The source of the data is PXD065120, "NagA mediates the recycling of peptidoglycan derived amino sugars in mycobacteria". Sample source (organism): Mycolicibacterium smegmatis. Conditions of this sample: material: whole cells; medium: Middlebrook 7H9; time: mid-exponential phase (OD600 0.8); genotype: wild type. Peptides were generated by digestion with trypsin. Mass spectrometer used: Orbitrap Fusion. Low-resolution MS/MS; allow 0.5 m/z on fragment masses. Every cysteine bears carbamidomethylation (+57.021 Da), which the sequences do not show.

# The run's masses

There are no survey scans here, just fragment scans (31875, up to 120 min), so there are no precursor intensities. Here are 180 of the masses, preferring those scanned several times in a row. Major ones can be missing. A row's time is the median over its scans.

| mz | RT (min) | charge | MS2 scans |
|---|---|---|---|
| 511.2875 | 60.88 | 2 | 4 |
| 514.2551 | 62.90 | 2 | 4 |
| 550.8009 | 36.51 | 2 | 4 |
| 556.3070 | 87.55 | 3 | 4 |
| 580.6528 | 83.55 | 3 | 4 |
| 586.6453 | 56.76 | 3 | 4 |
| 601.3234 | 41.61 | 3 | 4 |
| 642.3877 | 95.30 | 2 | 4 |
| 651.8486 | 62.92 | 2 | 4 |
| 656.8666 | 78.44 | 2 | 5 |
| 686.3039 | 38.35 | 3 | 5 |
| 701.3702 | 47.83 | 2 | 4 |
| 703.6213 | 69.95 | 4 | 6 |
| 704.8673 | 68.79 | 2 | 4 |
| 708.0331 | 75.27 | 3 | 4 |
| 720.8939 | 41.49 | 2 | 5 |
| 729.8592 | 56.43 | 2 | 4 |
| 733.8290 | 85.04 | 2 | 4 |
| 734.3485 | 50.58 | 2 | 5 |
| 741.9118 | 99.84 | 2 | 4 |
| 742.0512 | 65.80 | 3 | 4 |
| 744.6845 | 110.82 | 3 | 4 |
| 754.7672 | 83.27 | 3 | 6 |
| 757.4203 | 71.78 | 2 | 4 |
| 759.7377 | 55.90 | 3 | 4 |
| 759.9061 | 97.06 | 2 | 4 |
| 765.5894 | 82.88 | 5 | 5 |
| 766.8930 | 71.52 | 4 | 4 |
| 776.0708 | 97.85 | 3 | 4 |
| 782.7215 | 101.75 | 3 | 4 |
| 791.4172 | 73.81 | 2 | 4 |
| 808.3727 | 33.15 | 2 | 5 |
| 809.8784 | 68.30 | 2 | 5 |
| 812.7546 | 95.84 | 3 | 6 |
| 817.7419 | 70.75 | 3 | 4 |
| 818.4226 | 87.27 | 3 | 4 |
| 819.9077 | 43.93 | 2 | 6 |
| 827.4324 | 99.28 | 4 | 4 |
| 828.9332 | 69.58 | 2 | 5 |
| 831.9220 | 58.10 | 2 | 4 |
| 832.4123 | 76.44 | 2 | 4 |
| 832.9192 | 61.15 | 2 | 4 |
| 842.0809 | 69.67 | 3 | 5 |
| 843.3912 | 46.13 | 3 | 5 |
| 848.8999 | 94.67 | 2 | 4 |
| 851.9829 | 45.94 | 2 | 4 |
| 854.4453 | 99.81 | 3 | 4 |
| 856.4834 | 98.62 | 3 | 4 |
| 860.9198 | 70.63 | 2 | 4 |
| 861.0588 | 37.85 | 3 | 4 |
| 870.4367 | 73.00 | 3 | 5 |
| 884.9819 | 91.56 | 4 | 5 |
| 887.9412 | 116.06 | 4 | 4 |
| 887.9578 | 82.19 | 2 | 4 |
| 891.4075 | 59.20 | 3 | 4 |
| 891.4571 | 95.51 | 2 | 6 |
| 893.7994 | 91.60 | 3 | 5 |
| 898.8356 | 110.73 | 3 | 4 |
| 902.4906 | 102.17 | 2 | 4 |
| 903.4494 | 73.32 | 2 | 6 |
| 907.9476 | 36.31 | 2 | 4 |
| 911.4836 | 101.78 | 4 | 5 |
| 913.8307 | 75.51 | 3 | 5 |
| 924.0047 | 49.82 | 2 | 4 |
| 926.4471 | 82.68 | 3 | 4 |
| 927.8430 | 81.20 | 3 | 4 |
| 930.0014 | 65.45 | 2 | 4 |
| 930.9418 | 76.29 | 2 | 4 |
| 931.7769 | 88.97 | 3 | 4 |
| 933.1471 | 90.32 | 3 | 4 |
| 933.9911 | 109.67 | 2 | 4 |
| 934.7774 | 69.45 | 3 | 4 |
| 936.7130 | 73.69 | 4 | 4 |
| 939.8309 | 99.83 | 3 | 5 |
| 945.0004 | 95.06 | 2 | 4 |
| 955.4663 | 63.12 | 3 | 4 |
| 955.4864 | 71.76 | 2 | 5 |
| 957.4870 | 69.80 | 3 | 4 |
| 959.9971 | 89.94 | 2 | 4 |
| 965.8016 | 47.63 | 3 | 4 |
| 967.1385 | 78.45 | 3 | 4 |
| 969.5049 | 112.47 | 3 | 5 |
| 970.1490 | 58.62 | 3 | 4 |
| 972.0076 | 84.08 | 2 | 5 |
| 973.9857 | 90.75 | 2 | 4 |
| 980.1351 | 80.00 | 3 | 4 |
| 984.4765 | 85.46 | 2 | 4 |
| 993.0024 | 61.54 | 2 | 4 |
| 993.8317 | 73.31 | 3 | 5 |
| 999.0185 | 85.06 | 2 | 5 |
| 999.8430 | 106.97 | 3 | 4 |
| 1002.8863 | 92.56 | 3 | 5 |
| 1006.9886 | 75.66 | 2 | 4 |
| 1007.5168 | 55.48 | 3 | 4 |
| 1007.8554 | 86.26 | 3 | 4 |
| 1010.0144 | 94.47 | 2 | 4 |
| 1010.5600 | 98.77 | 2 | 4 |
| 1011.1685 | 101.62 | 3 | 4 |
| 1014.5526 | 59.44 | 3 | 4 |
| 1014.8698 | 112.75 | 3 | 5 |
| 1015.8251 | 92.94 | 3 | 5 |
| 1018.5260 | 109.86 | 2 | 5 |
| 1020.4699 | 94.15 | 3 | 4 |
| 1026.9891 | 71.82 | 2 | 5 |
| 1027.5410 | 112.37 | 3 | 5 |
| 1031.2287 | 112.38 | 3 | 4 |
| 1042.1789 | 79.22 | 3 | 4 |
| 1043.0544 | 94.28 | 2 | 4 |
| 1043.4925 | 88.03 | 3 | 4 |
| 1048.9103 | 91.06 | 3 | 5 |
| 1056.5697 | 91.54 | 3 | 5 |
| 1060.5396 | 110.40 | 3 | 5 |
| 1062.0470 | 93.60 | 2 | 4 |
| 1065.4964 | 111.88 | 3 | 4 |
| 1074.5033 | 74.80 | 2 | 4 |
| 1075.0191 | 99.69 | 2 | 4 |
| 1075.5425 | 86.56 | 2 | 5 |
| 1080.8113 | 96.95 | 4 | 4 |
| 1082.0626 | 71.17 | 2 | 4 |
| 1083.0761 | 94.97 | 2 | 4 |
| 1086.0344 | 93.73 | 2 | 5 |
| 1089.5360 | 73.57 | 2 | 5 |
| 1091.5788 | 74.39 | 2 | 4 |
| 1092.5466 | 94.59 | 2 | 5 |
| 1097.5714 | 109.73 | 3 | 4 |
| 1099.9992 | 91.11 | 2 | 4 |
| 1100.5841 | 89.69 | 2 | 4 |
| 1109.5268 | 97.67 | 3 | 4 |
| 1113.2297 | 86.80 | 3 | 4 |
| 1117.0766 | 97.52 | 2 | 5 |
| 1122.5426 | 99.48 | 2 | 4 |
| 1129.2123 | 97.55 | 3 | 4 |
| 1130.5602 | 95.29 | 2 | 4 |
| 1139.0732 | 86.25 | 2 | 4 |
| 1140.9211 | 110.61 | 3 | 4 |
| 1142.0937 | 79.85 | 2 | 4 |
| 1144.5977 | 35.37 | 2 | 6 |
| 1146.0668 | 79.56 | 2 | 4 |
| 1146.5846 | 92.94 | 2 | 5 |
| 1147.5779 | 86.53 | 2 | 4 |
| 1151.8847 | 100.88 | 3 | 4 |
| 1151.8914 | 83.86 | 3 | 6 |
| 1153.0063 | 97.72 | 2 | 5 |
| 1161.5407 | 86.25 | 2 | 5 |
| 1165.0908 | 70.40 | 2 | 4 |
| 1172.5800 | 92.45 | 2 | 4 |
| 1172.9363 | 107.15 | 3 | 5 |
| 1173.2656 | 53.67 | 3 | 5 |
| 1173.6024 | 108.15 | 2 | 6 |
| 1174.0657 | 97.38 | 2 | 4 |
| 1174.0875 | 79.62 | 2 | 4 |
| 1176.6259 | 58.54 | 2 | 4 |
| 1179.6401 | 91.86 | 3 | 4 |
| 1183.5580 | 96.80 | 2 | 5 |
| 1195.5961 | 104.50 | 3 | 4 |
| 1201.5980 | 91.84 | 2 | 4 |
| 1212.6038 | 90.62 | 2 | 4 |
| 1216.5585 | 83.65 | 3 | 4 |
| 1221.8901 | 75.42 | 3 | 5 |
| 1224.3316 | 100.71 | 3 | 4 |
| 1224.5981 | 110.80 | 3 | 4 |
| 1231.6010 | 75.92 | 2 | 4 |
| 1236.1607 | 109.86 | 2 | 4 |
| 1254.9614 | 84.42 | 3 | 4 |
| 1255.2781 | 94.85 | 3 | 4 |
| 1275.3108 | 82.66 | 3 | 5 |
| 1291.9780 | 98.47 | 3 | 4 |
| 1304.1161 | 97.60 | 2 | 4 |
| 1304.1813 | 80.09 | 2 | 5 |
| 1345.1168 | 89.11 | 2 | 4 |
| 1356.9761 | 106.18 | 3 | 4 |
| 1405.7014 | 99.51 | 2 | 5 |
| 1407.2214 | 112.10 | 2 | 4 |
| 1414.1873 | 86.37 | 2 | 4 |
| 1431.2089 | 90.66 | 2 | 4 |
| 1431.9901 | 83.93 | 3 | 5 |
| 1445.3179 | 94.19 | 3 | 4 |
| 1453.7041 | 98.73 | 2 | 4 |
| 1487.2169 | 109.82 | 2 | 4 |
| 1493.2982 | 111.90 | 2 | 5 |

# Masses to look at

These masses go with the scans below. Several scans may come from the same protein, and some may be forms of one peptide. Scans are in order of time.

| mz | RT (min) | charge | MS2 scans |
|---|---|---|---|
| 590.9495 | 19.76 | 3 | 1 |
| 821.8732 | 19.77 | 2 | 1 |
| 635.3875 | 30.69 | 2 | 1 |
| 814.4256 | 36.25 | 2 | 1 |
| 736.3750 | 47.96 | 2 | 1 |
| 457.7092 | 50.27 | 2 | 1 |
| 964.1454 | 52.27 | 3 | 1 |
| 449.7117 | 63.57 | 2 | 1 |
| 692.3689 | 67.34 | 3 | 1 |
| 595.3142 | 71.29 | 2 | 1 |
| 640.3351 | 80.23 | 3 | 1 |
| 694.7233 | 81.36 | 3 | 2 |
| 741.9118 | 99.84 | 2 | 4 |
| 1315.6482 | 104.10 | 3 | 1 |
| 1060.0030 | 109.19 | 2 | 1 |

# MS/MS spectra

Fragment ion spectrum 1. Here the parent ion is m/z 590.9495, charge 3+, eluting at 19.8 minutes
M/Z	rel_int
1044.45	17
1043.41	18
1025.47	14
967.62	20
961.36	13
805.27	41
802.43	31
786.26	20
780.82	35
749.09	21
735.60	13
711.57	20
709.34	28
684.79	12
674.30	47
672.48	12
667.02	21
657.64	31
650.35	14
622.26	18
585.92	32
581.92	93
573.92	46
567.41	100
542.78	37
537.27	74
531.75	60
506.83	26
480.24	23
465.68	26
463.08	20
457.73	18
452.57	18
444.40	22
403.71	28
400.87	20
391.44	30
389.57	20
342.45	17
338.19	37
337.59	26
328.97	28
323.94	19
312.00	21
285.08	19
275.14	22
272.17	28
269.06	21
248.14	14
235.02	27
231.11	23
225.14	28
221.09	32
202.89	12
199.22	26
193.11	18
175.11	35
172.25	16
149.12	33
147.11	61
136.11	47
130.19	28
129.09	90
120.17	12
Sequence: HRQDHMQEAYAEKK
Chance of being right: 99%
Protein: Glycine--tRNA ligase (glyS, A0R0R9)
Explained peaks:
| m/z | ion |
|---|---|
| 129.09 | y1-H2O |
| 136.11 | imm Y |
| 147.11 | y1 |
| 269.06 | b4²⁺ |
| 275.14 | y2 |
| 337.59 | b5²⁺ |
| 531.75 | b8²⁺ |
| 537.27 | b4 |
| 567.41 | b9²⁺ |
| 674.30 | b5 |
| 684.79 | b11²⁺ |
| 709.34 | y6 |
| 749.09 | b12²⁺ |
| 805.27 | b6 |

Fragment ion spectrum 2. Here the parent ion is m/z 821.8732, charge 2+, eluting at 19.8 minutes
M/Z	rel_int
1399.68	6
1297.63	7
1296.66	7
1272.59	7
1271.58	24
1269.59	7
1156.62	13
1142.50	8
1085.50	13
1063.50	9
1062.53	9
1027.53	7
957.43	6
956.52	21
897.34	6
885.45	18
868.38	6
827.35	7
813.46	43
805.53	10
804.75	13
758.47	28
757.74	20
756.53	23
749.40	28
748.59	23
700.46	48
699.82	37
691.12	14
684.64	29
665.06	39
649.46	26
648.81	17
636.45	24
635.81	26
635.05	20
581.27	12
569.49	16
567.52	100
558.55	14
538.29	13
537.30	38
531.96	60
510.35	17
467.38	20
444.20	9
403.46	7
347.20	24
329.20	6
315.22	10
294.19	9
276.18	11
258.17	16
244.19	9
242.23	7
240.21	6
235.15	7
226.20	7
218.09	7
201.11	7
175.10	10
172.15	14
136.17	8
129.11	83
Compared with scan 1, the neutral mass is about 128.09 Da lighter. Recurring here: that scan's b4, b8²⁺ and b9²⁺. Shifted by that mass: that scan's y6 to 581.27 (y5 here).
Sequence: HRQDHMQEAYAEK
Chance of being right: 99%
Protein: Glycine--tRNA ligase (glyS, A0R0R9)
Explained peaks:
| m/z | ion |
|---|---|
| 129.11 | y1-H2O |
| 136.17 | imm Y |
| 258.17 | y2-H2O |
| 276.18 | y2 or b2-H2O |
| 294.19 | b2 |
| 329.20 | y3-H2O |
| 347.20 | y3 |
| 403.46 | b6²⁺ |
| 467.38 | b7²⁺ |
| 510.35 | y4 |
| 531.96 | b8²⁺ |
| 537.30 | b4 |
| 538.29 | b4 isotope |
| 567.52 | b9²⁺ |
| 581.27 | y5 |
| 648.81 | b10²⁺ |
| 1062.53 | b8 |
| 1296.66 | b10 |
| 1297.63 | b10 isotope |

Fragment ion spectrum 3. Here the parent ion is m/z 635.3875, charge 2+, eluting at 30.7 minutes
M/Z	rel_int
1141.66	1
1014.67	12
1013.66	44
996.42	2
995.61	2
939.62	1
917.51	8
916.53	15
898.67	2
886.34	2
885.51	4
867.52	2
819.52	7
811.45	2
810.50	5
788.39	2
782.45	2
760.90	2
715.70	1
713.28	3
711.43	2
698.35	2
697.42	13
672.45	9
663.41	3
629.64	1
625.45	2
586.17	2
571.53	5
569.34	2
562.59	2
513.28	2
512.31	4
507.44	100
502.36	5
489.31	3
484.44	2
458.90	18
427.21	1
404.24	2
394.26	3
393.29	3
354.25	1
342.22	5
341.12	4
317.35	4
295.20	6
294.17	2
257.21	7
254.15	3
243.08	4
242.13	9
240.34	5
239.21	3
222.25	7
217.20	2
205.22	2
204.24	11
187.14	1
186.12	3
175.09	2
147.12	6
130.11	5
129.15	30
Sequence: KKPPFGIGQIGK
Chance of being right: 99%
Protein: Glycine--tRNA ligase (glyS, A0R0R9)
Explained peaks:
| m/z | ion |
|---|---|
| 129.15 | y1-H2O |
| 147.12 | y1 |
| 186.12 | y2-H2O |
| 204.24 | y2 |
| 239.21 | b2-H2O |
| 240.34 | b2-NH3 |
| 257.21 | b2 |
| 317.35 | y3 |
| 458.90 | y9²⁺ |
| 502.36 | y5 |
| 507.44 | y10²⁺ |
| 571.53 | y11²⁺ |
| 672.45 | y7 |
| 819.52 | y8 |
| 916.53 | y9 |
| 917.51 | y9 isotope |
| 995.61 | y10-H2O |
| 1013.66 | y10 |
| 1014.67 | y10 isotope |

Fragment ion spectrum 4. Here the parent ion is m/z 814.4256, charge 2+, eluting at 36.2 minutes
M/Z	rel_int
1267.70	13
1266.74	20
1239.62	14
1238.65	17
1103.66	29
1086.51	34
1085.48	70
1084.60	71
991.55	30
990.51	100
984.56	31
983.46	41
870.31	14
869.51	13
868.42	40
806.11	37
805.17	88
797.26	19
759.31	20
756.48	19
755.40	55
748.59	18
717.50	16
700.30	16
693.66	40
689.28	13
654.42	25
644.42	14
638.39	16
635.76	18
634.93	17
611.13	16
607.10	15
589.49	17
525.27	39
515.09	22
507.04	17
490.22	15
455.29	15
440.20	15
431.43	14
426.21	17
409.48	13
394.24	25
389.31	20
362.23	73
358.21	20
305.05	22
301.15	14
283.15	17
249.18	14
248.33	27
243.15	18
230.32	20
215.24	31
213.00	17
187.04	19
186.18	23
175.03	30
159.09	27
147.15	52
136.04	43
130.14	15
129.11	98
Sequence: RGLVYQSGEIYGGTK
Chance of being right: 99%
Protein: Glycine--tRNA ligase (glyS, A0R0R9)
Explained peaks:
| m/z | ion |
|---|---|
| 129.11 | a1 |
| 136.04 | imm Y |
| 147.15 | y1 |
| 186.18 | a2 |
| 248.33 | y2 |
| 362.23 | y4 |
| 426.21 | b4 |
| 431.43 | b8²⁺ |
| 525.27 | y5 |
| 589.49 | b5 |
| 638.39 | y6 |
| 717.50 | b6 |
| 805.17 | prec-H2O²⁺ |
| 990.51 | b9 |
| 991.55 | b9 isotope |
| 1103.66 | b10 |
| 1238.65 | a11 |
| 1266.74 | b11 |
| 1267.70 | b11 isotope |

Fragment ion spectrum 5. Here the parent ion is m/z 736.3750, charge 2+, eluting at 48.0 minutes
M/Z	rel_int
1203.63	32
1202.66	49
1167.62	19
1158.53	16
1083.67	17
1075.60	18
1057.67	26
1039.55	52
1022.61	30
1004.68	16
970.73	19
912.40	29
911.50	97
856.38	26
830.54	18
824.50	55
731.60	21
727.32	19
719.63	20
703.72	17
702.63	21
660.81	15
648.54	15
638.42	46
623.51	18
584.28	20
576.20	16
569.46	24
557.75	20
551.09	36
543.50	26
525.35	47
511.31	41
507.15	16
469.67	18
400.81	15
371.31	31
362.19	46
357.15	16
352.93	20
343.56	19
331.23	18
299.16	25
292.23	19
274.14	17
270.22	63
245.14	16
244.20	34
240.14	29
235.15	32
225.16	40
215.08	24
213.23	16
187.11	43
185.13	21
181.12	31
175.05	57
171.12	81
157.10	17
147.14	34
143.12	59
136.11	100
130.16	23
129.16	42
Compared with scan 4, this peptide measures about 156.10 Da lighter. Recurring here: scan 4's y1, y4, y5 and y6. Moved by the same mass: scan 4's b4 to 270.22 (b3 here).
Sequence: GLVYQSGEIYGGTK
Chance of being right: 99%
Protein: Glycine--tRNA ligase (glyS, A0R0R9)
Explained peaks:
| m/z | ion |
|---|---|
| 129.16 | y1-H2O |
| 136.11 | imm Y |
| 143.12 | a2 |
| 147.14 | y1 |
| 171.12 | b2 |
| 270.22 | b3 |
| 362.19 | y4 |
| 525.35 | y5 |
| 638.42 | y6 |
| 727.32 | prec-H2O²⁺ |
| 824.50 | y8 |
| 911.50 | y9 |
| 912.40 | y9 isotope |
| 1039.55 | y10 |
| 1167.62 | b11 |
| 1202.66 | y11 |
| 1203.63 | y11 isotope |

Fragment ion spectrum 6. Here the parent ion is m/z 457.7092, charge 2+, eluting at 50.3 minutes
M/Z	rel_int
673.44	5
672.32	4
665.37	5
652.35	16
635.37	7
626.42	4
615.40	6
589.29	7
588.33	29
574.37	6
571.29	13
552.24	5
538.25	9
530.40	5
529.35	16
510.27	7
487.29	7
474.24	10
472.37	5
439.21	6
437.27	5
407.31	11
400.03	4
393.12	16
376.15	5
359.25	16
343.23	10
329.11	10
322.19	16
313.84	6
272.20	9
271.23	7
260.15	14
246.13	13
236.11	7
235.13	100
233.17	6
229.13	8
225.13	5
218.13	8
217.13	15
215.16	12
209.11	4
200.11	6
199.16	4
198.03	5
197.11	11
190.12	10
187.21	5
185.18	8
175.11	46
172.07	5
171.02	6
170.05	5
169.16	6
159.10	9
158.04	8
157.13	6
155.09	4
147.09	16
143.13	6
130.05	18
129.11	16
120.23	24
Sequence: DFNMM[Oxidation]LK
Chance of being right: 85%
Other contenders: DFNM[Oxidation]MLK, 10%
Protein: Glycine--tRNA ligase (glyS, A0R0R9)
Explained peaks for the first candidate:
| m/z | ion |
|---|---|
| 129.11 | y1-H2O |
| 130.05 | y1-NH3 |
| 147.09 | y1 |
| 235.13 | a2 |
| 260.15 | y2 |
| 407.31 | y3 |
| 538.25 | y4 |
| 652.35 | y5 |

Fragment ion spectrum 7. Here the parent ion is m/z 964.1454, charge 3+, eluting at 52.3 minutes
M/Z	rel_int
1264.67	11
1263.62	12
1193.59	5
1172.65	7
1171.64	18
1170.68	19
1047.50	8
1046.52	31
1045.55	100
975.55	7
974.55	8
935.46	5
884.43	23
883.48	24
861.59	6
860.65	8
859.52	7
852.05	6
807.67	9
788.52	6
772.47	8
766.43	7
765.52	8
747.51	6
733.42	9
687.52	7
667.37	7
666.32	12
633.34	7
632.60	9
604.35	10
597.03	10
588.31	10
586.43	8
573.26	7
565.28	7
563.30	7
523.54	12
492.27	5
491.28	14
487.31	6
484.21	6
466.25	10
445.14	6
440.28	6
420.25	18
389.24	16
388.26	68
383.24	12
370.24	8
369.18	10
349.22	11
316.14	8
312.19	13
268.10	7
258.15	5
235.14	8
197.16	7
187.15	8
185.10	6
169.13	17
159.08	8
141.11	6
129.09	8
Sequence: ADEEQKPHWAAPSTTAPVDATVTVPGSK
Chance of being right: 99%
Protein: 3-phosphoshikimate 1-carboxyvinyltransferase (aroA, I7FZ07)
Explained peaks:
| m/z | ion |
|---|---|
| 129.09 | y1-H2O |
| 159.08 | imm W |
| 169.13 | b2-H2O |
| 187.15 | b2 |
| 316.14 | b3 |
| 388.26 | y4 |
| 389.24 | y4 isotope |
| 445.14 | b4 |
| 487.31 | y5 |
| 573.26 | b5 |
| 588.31 | y6 |
| 597.03 | b10²⁺ |
| 632.60 | b11²⁺ |
| 687.52 | y7 |
| 788.52 | y8 |
| 852.05 | b16-H2O²⁺ |
| 859.52 | y9 |
| 935.46 | b8 |
| 974.55 | y10 |
| 1170.68 | y12 |
| 1193.59 | b23-H2O²⁺ |
| 1263.62 | b11 |
| 1264.67 | b11 isotope |

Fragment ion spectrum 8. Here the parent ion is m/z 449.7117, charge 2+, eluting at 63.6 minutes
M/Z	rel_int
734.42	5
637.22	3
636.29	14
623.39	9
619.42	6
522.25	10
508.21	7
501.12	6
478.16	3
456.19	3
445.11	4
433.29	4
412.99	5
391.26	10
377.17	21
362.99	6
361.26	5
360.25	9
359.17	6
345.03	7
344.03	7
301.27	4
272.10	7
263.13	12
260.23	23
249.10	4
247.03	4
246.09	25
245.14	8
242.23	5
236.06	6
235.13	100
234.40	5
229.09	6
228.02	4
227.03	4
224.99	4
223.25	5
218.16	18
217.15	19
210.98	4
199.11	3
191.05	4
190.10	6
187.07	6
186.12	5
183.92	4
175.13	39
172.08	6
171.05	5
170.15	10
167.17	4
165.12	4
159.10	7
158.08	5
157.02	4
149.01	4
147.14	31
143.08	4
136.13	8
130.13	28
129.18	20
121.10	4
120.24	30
Compared with scan 6, the neutral mass is about 16.00 Da lighter. The peaks in common include scan 6's y1 and y2. Moved by the same mass: scan 6's y3 to 391.26, y4 to 522.25, y5 to 636.29.
Sequence: DFNMMLK
Chance of being right: 99%
Protein: Glycine--tRNA ligase (glyS, A0R0R9)
Explained peaks:
| m/z | ion |
|---|---|
| 120.24 | imm F |
| 129.18 | y1-H2O |
| 130.13 | y1-NH3 |
| 147.14 | y1 |
| 235.13 | a2 |
| 242.23 | y2-H2O |
| 245.14 | b2-H2O |
| 246.09 | b2-NH3 |
| 260.23 | y2 |
| 263.13 | b2 |
| 359.17 | b3-H2O |
| 360.25 | b3-NH3 |
| 377.17 | b3 |
| 391.26 | y3 |
| 508.21 | b4 |
| 522.25 | y4 |
| 636.29 | y5 |
| 637.22 | y5 isotope |

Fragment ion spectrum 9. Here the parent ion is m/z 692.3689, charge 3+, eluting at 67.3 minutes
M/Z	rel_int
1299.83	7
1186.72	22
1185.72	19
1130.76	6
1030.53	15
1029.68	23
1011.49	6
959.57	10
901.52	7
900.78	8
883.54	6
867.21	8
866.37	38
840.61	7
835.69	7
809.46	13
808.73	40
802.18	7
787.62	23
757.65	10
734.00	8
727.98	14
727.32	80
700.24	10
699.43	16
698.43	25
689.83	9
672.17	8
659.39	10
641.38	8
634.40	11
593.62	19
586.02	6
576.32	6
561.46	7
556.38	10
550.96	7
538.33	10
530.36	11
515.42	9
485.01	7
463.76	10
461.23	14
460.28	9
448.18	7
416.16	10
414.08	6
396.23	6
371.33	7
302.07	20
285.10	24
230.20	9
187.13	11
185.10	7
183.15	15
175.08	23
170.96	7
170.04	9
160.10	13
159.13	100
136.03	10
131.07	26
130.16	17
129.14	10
Sequence: SAWDYGPLGVELKENIKR
Chance of being right: 99%
Protein: Glycine--tRNA ligase (glyS, A0R0R9)
Explained peaks:
| m/z | ion |
|---|---|
| 131.07 | a2 |
| 136.03 | imm Y |
| 175.08 | y1 |
| 396.23 | y10³⁺ |
| 460.28 | b4 |
| 485.01 | y13³⁺ |
| 530.36 | y4 |
| 593.62 | y10²⁺ |
| 659.39 | y5 |
| 698.43 | y12²⁺ |
| 727.32 | y13²⁺ |
| 787.62 | y6 |
| 808.73 | y14²⁺ |
| 866.37 | y15²⁺ |
| 883.54 | y7-NH3 |
| 900.78 | y7 |
| 1029.68 | y8 |
| 1030.53 | y8 isotope |
| 1185.72 | y10 |

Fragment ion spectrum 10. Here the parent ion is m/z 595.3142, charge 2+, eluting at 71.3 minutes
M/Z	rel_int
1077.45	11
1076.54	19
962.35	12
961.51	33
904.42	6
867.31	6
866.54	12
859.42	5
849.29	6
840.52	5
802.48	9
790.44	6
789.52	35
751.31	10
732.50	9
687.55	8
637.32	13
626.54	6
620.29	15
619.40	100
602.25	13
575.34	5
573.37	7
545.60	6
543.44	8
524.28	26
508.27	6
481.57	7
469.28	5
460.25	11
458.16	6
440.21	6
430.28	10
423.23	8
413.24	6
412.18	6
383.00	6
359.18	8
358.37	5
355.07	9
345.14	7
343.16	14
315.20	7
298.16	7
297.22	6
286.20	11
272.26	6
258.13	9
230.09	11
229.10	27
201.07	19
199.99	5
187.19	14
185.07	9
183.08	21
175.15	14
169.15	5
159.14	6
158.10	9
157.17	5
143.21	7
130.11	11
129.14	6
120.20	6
Sequence: LDGDGLPFTVR
Chance of being right: 99%
Protein: 3-phosphoshikimate 1-carboxyvinyltransferase (aroA, I7FZ07)
Explained peaks:
| m/z | ion |
|---|---|
| 120.20 | imm F |
| 157.17 | y1-H2O |
| 158.10 | y1-NH3 |
| 175.15 | y1 |
| 201.07 | a2 |
| 229.10 | b2 |
| 258.13 | a3 |
| 286.20 | b3 |
| 440.21 | b5-H2O |
| 458.16 | b5 |
| 619.40 | y5 |
| 620.29 | y5 isotope |
| 732.50 | y6 |
| 789.52 | y7 |
| 790.44 | y7 isotope |
| 904.42 | y8 |
| 961.51 | y9 |
| 962.35 | y9 isotope |
| 1076.54 | y10 |
| 1077.45 | y10 isotope |

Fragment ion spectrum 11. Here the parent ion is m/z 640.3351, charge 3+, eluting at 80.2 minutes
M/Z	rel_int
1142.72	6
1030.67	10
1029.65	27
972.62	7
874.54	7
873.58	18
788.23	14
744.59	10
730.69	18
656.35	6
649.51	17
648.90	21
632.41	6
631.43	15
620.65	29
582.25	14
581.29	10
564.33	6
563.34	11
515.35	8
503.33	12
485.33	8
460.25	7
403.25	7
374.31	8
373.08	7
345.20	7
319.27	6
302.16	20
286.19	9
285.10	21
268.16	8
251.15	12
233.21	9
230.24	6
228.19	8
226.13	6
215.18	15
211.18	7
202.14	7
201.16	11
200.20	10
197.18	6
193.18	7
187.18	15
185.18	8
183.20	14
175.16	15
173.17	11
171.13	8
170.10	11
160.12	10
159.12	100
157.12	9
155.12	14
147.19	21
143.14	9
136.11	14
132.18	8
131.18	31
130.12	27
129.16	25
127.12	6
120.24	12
Compared with scan 9, this peptide measures about 156.10 Da lighter. Shared peaks include scan 9's b4. Shifted by that mass: that scan's y4 to 374.31 (y3 here), y5 to 503.33 (y4 here), y6 to 631.43 (y5 here), y7 to 744.59 (y6 here), y8 to 873.58 (y7 here).
Sequence: SAWDYGPLGVELKENIK
Chance of being right: 99%
Protein: Glycine--tRNA ligase (glyS, A0R0R9)
Explained peaks:
| m/z | ion |
|---|---|
| 129.16 | y1-H2O |
| 130.12 | y1-NH3 |
| 131.18 | a2 |
| 136.11 | imm Y |
| 147.19 | y1 |
| 345.20 | b3 |
| 373.08 | y6²⁺ |
| 374.31 | y3 |
| 460.25 | b4 |
| 485.33 | y4-H2O |
| 503.33 | y4 |
| 515.35 | y9²⁺ |
| 620.65 | y11²⁺ |
| 631.43 | y5 |
| 632.41 | y5 isotope |
| 648.90 | y12²⁺ |
| 730.69 | y13²⁺ |
| 744.59 | y6 |
| 788.23 | y14²⁺ |
| 873.58 | y7 |
| 874.54 | y7 isotope |
| 972.62 | y8 |
| 1029.65 | y9 |
| 1030.67 | y9 isotope |
| 1142.72 | y10 |

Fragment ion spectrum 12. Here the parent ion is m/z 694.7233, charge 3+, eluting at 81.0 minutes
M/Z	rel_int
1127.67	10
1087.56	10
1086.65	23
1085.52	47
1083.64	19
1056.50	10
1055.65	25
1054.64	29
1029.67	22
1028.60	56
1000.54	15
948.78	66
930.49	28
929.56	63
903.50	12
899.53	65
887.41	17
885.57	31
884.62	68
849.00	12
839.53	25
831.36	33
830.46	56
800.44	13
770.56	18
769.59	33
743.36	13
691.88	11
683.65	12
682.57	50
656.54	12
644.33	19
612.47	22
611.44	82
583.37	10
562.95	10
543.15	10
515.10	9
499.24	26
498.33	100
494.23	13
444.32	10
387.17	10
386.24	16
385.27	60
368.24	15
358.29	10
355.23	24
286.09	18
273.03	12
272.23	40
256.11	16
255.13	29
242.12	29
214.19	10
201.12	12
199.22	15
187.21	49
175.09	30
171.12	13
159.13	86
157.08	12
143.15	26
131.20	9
Sequence: SVVTGRDDVVGLDSAIILPR
Chance of being right: 99%
Protein: Glycine--tRNA ligase (glyS, A0R0R9)
Explained peaks:
| m/z | ion |
|---|---|
| 159.13 | a2 |
| 175.09 | y1 |
| 187.21 | b2 |
| 272.23 | y2 |
| 286.09 | b3 |
| 358.29 | b7²⁺ |
| 368.24 | y3-NH3 |
| 385.27 | y3 |
| 386.24 | y3 isotope |
| 444.32 | b5 |
| 498.33 | y4 |
| 499.24 | y4 isotope |
| 515.10 | b10²⁺ |
| 583.37 | b6-NH3 |
| 611.44 | y5 |
| 612.47 | y5 isotope |
| 682.57 | y6 |
| 683.65 | y6 isotope |
| 691.88 | b14-H2O²⁺ |
| 769.59 | y7 |
| 770.56 | y7 isotope |
| 830.46 | b8 |
| 831.36 | b8 isotope |
| 839.53 | y16-H2O²⁺ |
| 884.62 | y8 |
| 885.57 | y8 isotope |
| 929.56 | b9 |
| 930.49 | b9 isotope |
| 948.78 | y18²⁺ |
| 1028.60 | b10 |
| 1029.67 | b10 isotope |
| 1054.64 | y10 |
| 1085.52 | b11 |
| 1086.65 | b11 isotope |

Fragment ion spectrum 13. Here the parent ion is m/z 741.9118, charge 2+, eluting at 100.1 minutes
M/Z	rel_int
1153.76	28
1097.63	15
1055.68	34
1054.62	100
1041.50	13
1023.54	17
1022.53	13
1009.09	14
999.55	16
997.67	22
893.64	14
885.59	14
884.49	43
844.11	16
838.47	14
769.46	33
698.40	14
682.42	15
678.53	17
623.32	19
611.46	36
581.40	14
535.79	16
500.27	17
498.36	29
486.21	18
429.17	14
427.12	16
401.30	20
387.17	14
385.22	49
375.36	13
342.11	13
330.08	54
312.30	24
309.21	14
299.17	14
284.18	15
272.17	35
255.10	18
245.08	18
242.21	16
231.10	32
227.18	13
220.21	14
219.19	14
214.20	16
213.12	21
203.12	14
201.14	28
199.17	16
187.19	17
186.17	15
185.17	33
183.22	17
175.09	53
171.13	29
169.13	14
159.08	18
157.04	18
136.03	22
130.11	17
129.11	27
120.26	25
Relative to scan 12, this peptide measures about 599.34 Da lighter. Recurring here: that scan's y2, y3, y4, y5, y6, y7, y8 and y10. Moved by the same mass: that scan's b8 to 231.10 (b2 here), b9 to 330.08 (b3 here), b10 to 429.17 (b4 here), b11 to 486.21 (b5 here).
Sequence: DDVVGLDSAIILPR
Chance of being right: 99%
Protein: Glycine--tRNA ligase (glyS, A0R0R9)
Explained peaks:
| m/z | ion |
|---|---|
| 175.09 | y1 |
| 203.12 | a2 |
| 213.12 | b2-H2O |
| 231.10 | b2 |
| 255.10 | y2-NH3 |
| 272.17 | y2 |
| 330.08 | b3 |
| 385.22 | y3 |
| 429.17 | b4 |
| 486.21 | b5 |
| 498.36 | y4 |
| 611.46 | y5 |
| 682.42 | y6 |
| 769.46 | y7 |
| 884.49 | y8 |
| 885.59 | y8 isotope |
| 997.67 | y9 |
| 1054.62 | y10 |
| 1055.68 | y10 isotope |
| 1153.76 | y11 |

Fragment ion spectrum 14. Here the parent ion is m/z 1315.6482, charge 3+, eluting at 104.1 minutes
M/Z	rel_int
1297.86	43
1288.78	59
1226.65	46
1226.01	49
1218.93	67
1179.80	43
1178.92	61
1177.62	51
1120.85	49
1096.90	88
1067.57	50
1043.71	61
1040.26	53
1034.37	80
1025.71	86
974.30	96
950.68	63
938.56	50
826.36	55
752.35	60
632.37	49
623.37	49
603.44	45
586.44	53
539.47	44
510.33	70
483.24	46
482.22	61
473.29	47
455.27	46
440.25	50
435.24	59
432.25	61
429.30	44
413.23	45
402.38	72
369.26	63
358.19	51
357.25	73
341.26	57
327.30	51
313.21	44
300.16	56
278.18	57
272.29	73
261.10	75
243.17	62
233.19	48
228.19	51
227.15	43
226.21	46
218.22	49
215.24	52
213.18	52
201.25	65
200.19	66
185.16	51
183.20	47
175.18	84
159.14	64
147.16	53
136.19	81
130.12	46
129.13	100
Sequence: EADGHLEVTGAHEYGGFEADLHDVGELAPTVAALAALAK
Chance of being right: 90%
Protein: 3-phosphoshikimate 1-carboxyvinyltransferase (aroA, I7FZ07)
Explained peaks:
| m/z | ion |
|---|---|
| 136.19 | imm Y |
| 147.16 | y1 |
| 183.20 | b2-H2O |
| 218.22 | y2 |
| 402.38 | y4 |
| 473.29 | y5 |
| 510.33 | b5 |
| 586.44 | y6 |
| 623.37 | b6 |
| 752.35 | b7 |
| 950.68 | b18²⁺ or b27³⁺ |
| 1025.71 | y11 |
| 1043.71 | b20²⁺ |
| 1096.90 | y12 or b32³⁺ |
| 1218.93 | y25²⁺ |
| 1226.01 | b23²⁺ |

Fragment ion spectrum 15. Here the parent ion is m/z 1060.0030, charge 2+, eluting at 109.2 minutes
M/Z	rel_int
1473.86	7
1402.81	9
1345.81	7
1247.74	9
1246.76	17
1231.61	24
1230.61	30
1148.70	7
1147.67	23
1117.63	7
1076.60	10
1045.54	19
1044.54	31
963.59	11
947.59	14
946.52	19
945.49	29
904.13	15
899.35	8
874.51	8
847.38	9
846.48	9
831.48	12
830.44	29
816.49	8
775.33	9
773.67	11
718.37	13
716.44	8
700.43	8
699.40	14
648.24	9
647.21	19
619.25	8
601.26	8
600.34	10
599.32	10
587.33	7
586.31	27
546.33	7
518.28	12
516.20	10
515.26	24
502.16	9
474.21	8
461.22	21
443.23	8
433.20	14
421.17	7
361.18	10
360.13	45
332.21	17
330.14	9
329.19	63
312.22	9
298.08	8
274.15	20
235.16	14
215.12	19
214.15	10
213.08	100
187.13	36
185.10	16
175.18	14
Sequence: TLPDFPSMWVDMLAGEPGR
Chance of being right: 99%
Protein: 3-phosphoshikimate 1-carboxyvinyltransferase (aroA, I7FZ07)
Explained peaks:
| m/z | ion |
|---|---|
| 175.18 | y1 |
| 187.13 | a2 |
| 215.12 | b2 |
| 312.22 | b3 |
| 329.19 | y3 |
| 515.26 | y5 |
| 516.20 | y5 isotope |
| 546.33 | a5 |
| 586.31 | y6 |
| 587.33 | y6 isotope |
| 699.40 | y7 |
| 773.67 | y14²⁺ |
| 830.44 | y8 |
| 831.48 | y8 isotope |
| 945.49 | y9 |
| 946.52 | y9 isotope |
| 1044.54 | y10 |
| 1045.54 | y10 isotope |
| 1230.61 | y11 |
| 1231.61 | y11 isotope |

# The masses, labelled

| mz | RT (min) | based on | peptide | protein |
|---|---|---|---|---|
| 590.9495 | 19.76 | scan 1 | HRQDHMQEAYAEKK | glyS |
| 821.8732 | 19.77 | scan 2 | HRQDHMQEAYAEK | glyS |
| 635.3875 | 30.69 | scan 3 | KKPPFGIGQIGK | glyS |
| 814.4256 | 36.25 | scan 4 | RGLVYQSGEIYGGTK | glyS |
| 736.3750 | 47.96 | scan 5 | GLVYQSGEIYGGTK | glyS |
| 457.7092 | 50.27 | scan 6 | DFNMM[Oxidation]LK (site uncertain) | glyS |
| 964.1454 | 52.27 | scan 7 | ADEEQKPHWAAPSTTAPVDATVTVPGSK | aroA |
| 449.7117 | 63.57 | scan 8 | DFNMMLK | glyS |
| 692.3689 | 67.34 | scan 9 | SAWDYGPLGVELKENIKR | glyS |
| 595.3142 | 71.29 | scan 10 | LDGDGLPFTVR | aroA |
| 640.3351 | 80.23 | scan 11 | SAWDYGPLGVELKENIK | glyS |
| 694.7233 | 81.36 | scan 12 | SVVTGRDDVVGLDSAIILPR | glyS |
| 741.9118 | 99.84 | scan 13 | DDVVGLDSAIILPR | glyS |
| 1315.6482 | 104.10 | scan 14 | EADGHLEVTGAHEYGGFEADLHDVGELAPTVAALAALAK | aroA |
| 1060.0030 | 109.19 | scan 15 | TLPDFPSMWVDMLAGEPGR | aroA |

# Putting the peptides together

- Scans 1, 2, 3, 4, 5, 6, 8, 9, 11, 12 and 13: 10 peptides of Glycine--tRNA ligase (glyS, A0R0R9). These scans cover residues 15-47, 52-71, 97-110, 139-145 and 181-192 of its 461 residues.
- Scans 7, 10, 14 and 15: 4 peptides of 3-phosphoshikimate 1-carboxyvinyltransferase (aroA, I7FZ07). These scans cover residues 11-38, 156-166, 302-340 and 427-445 of its 449 residues.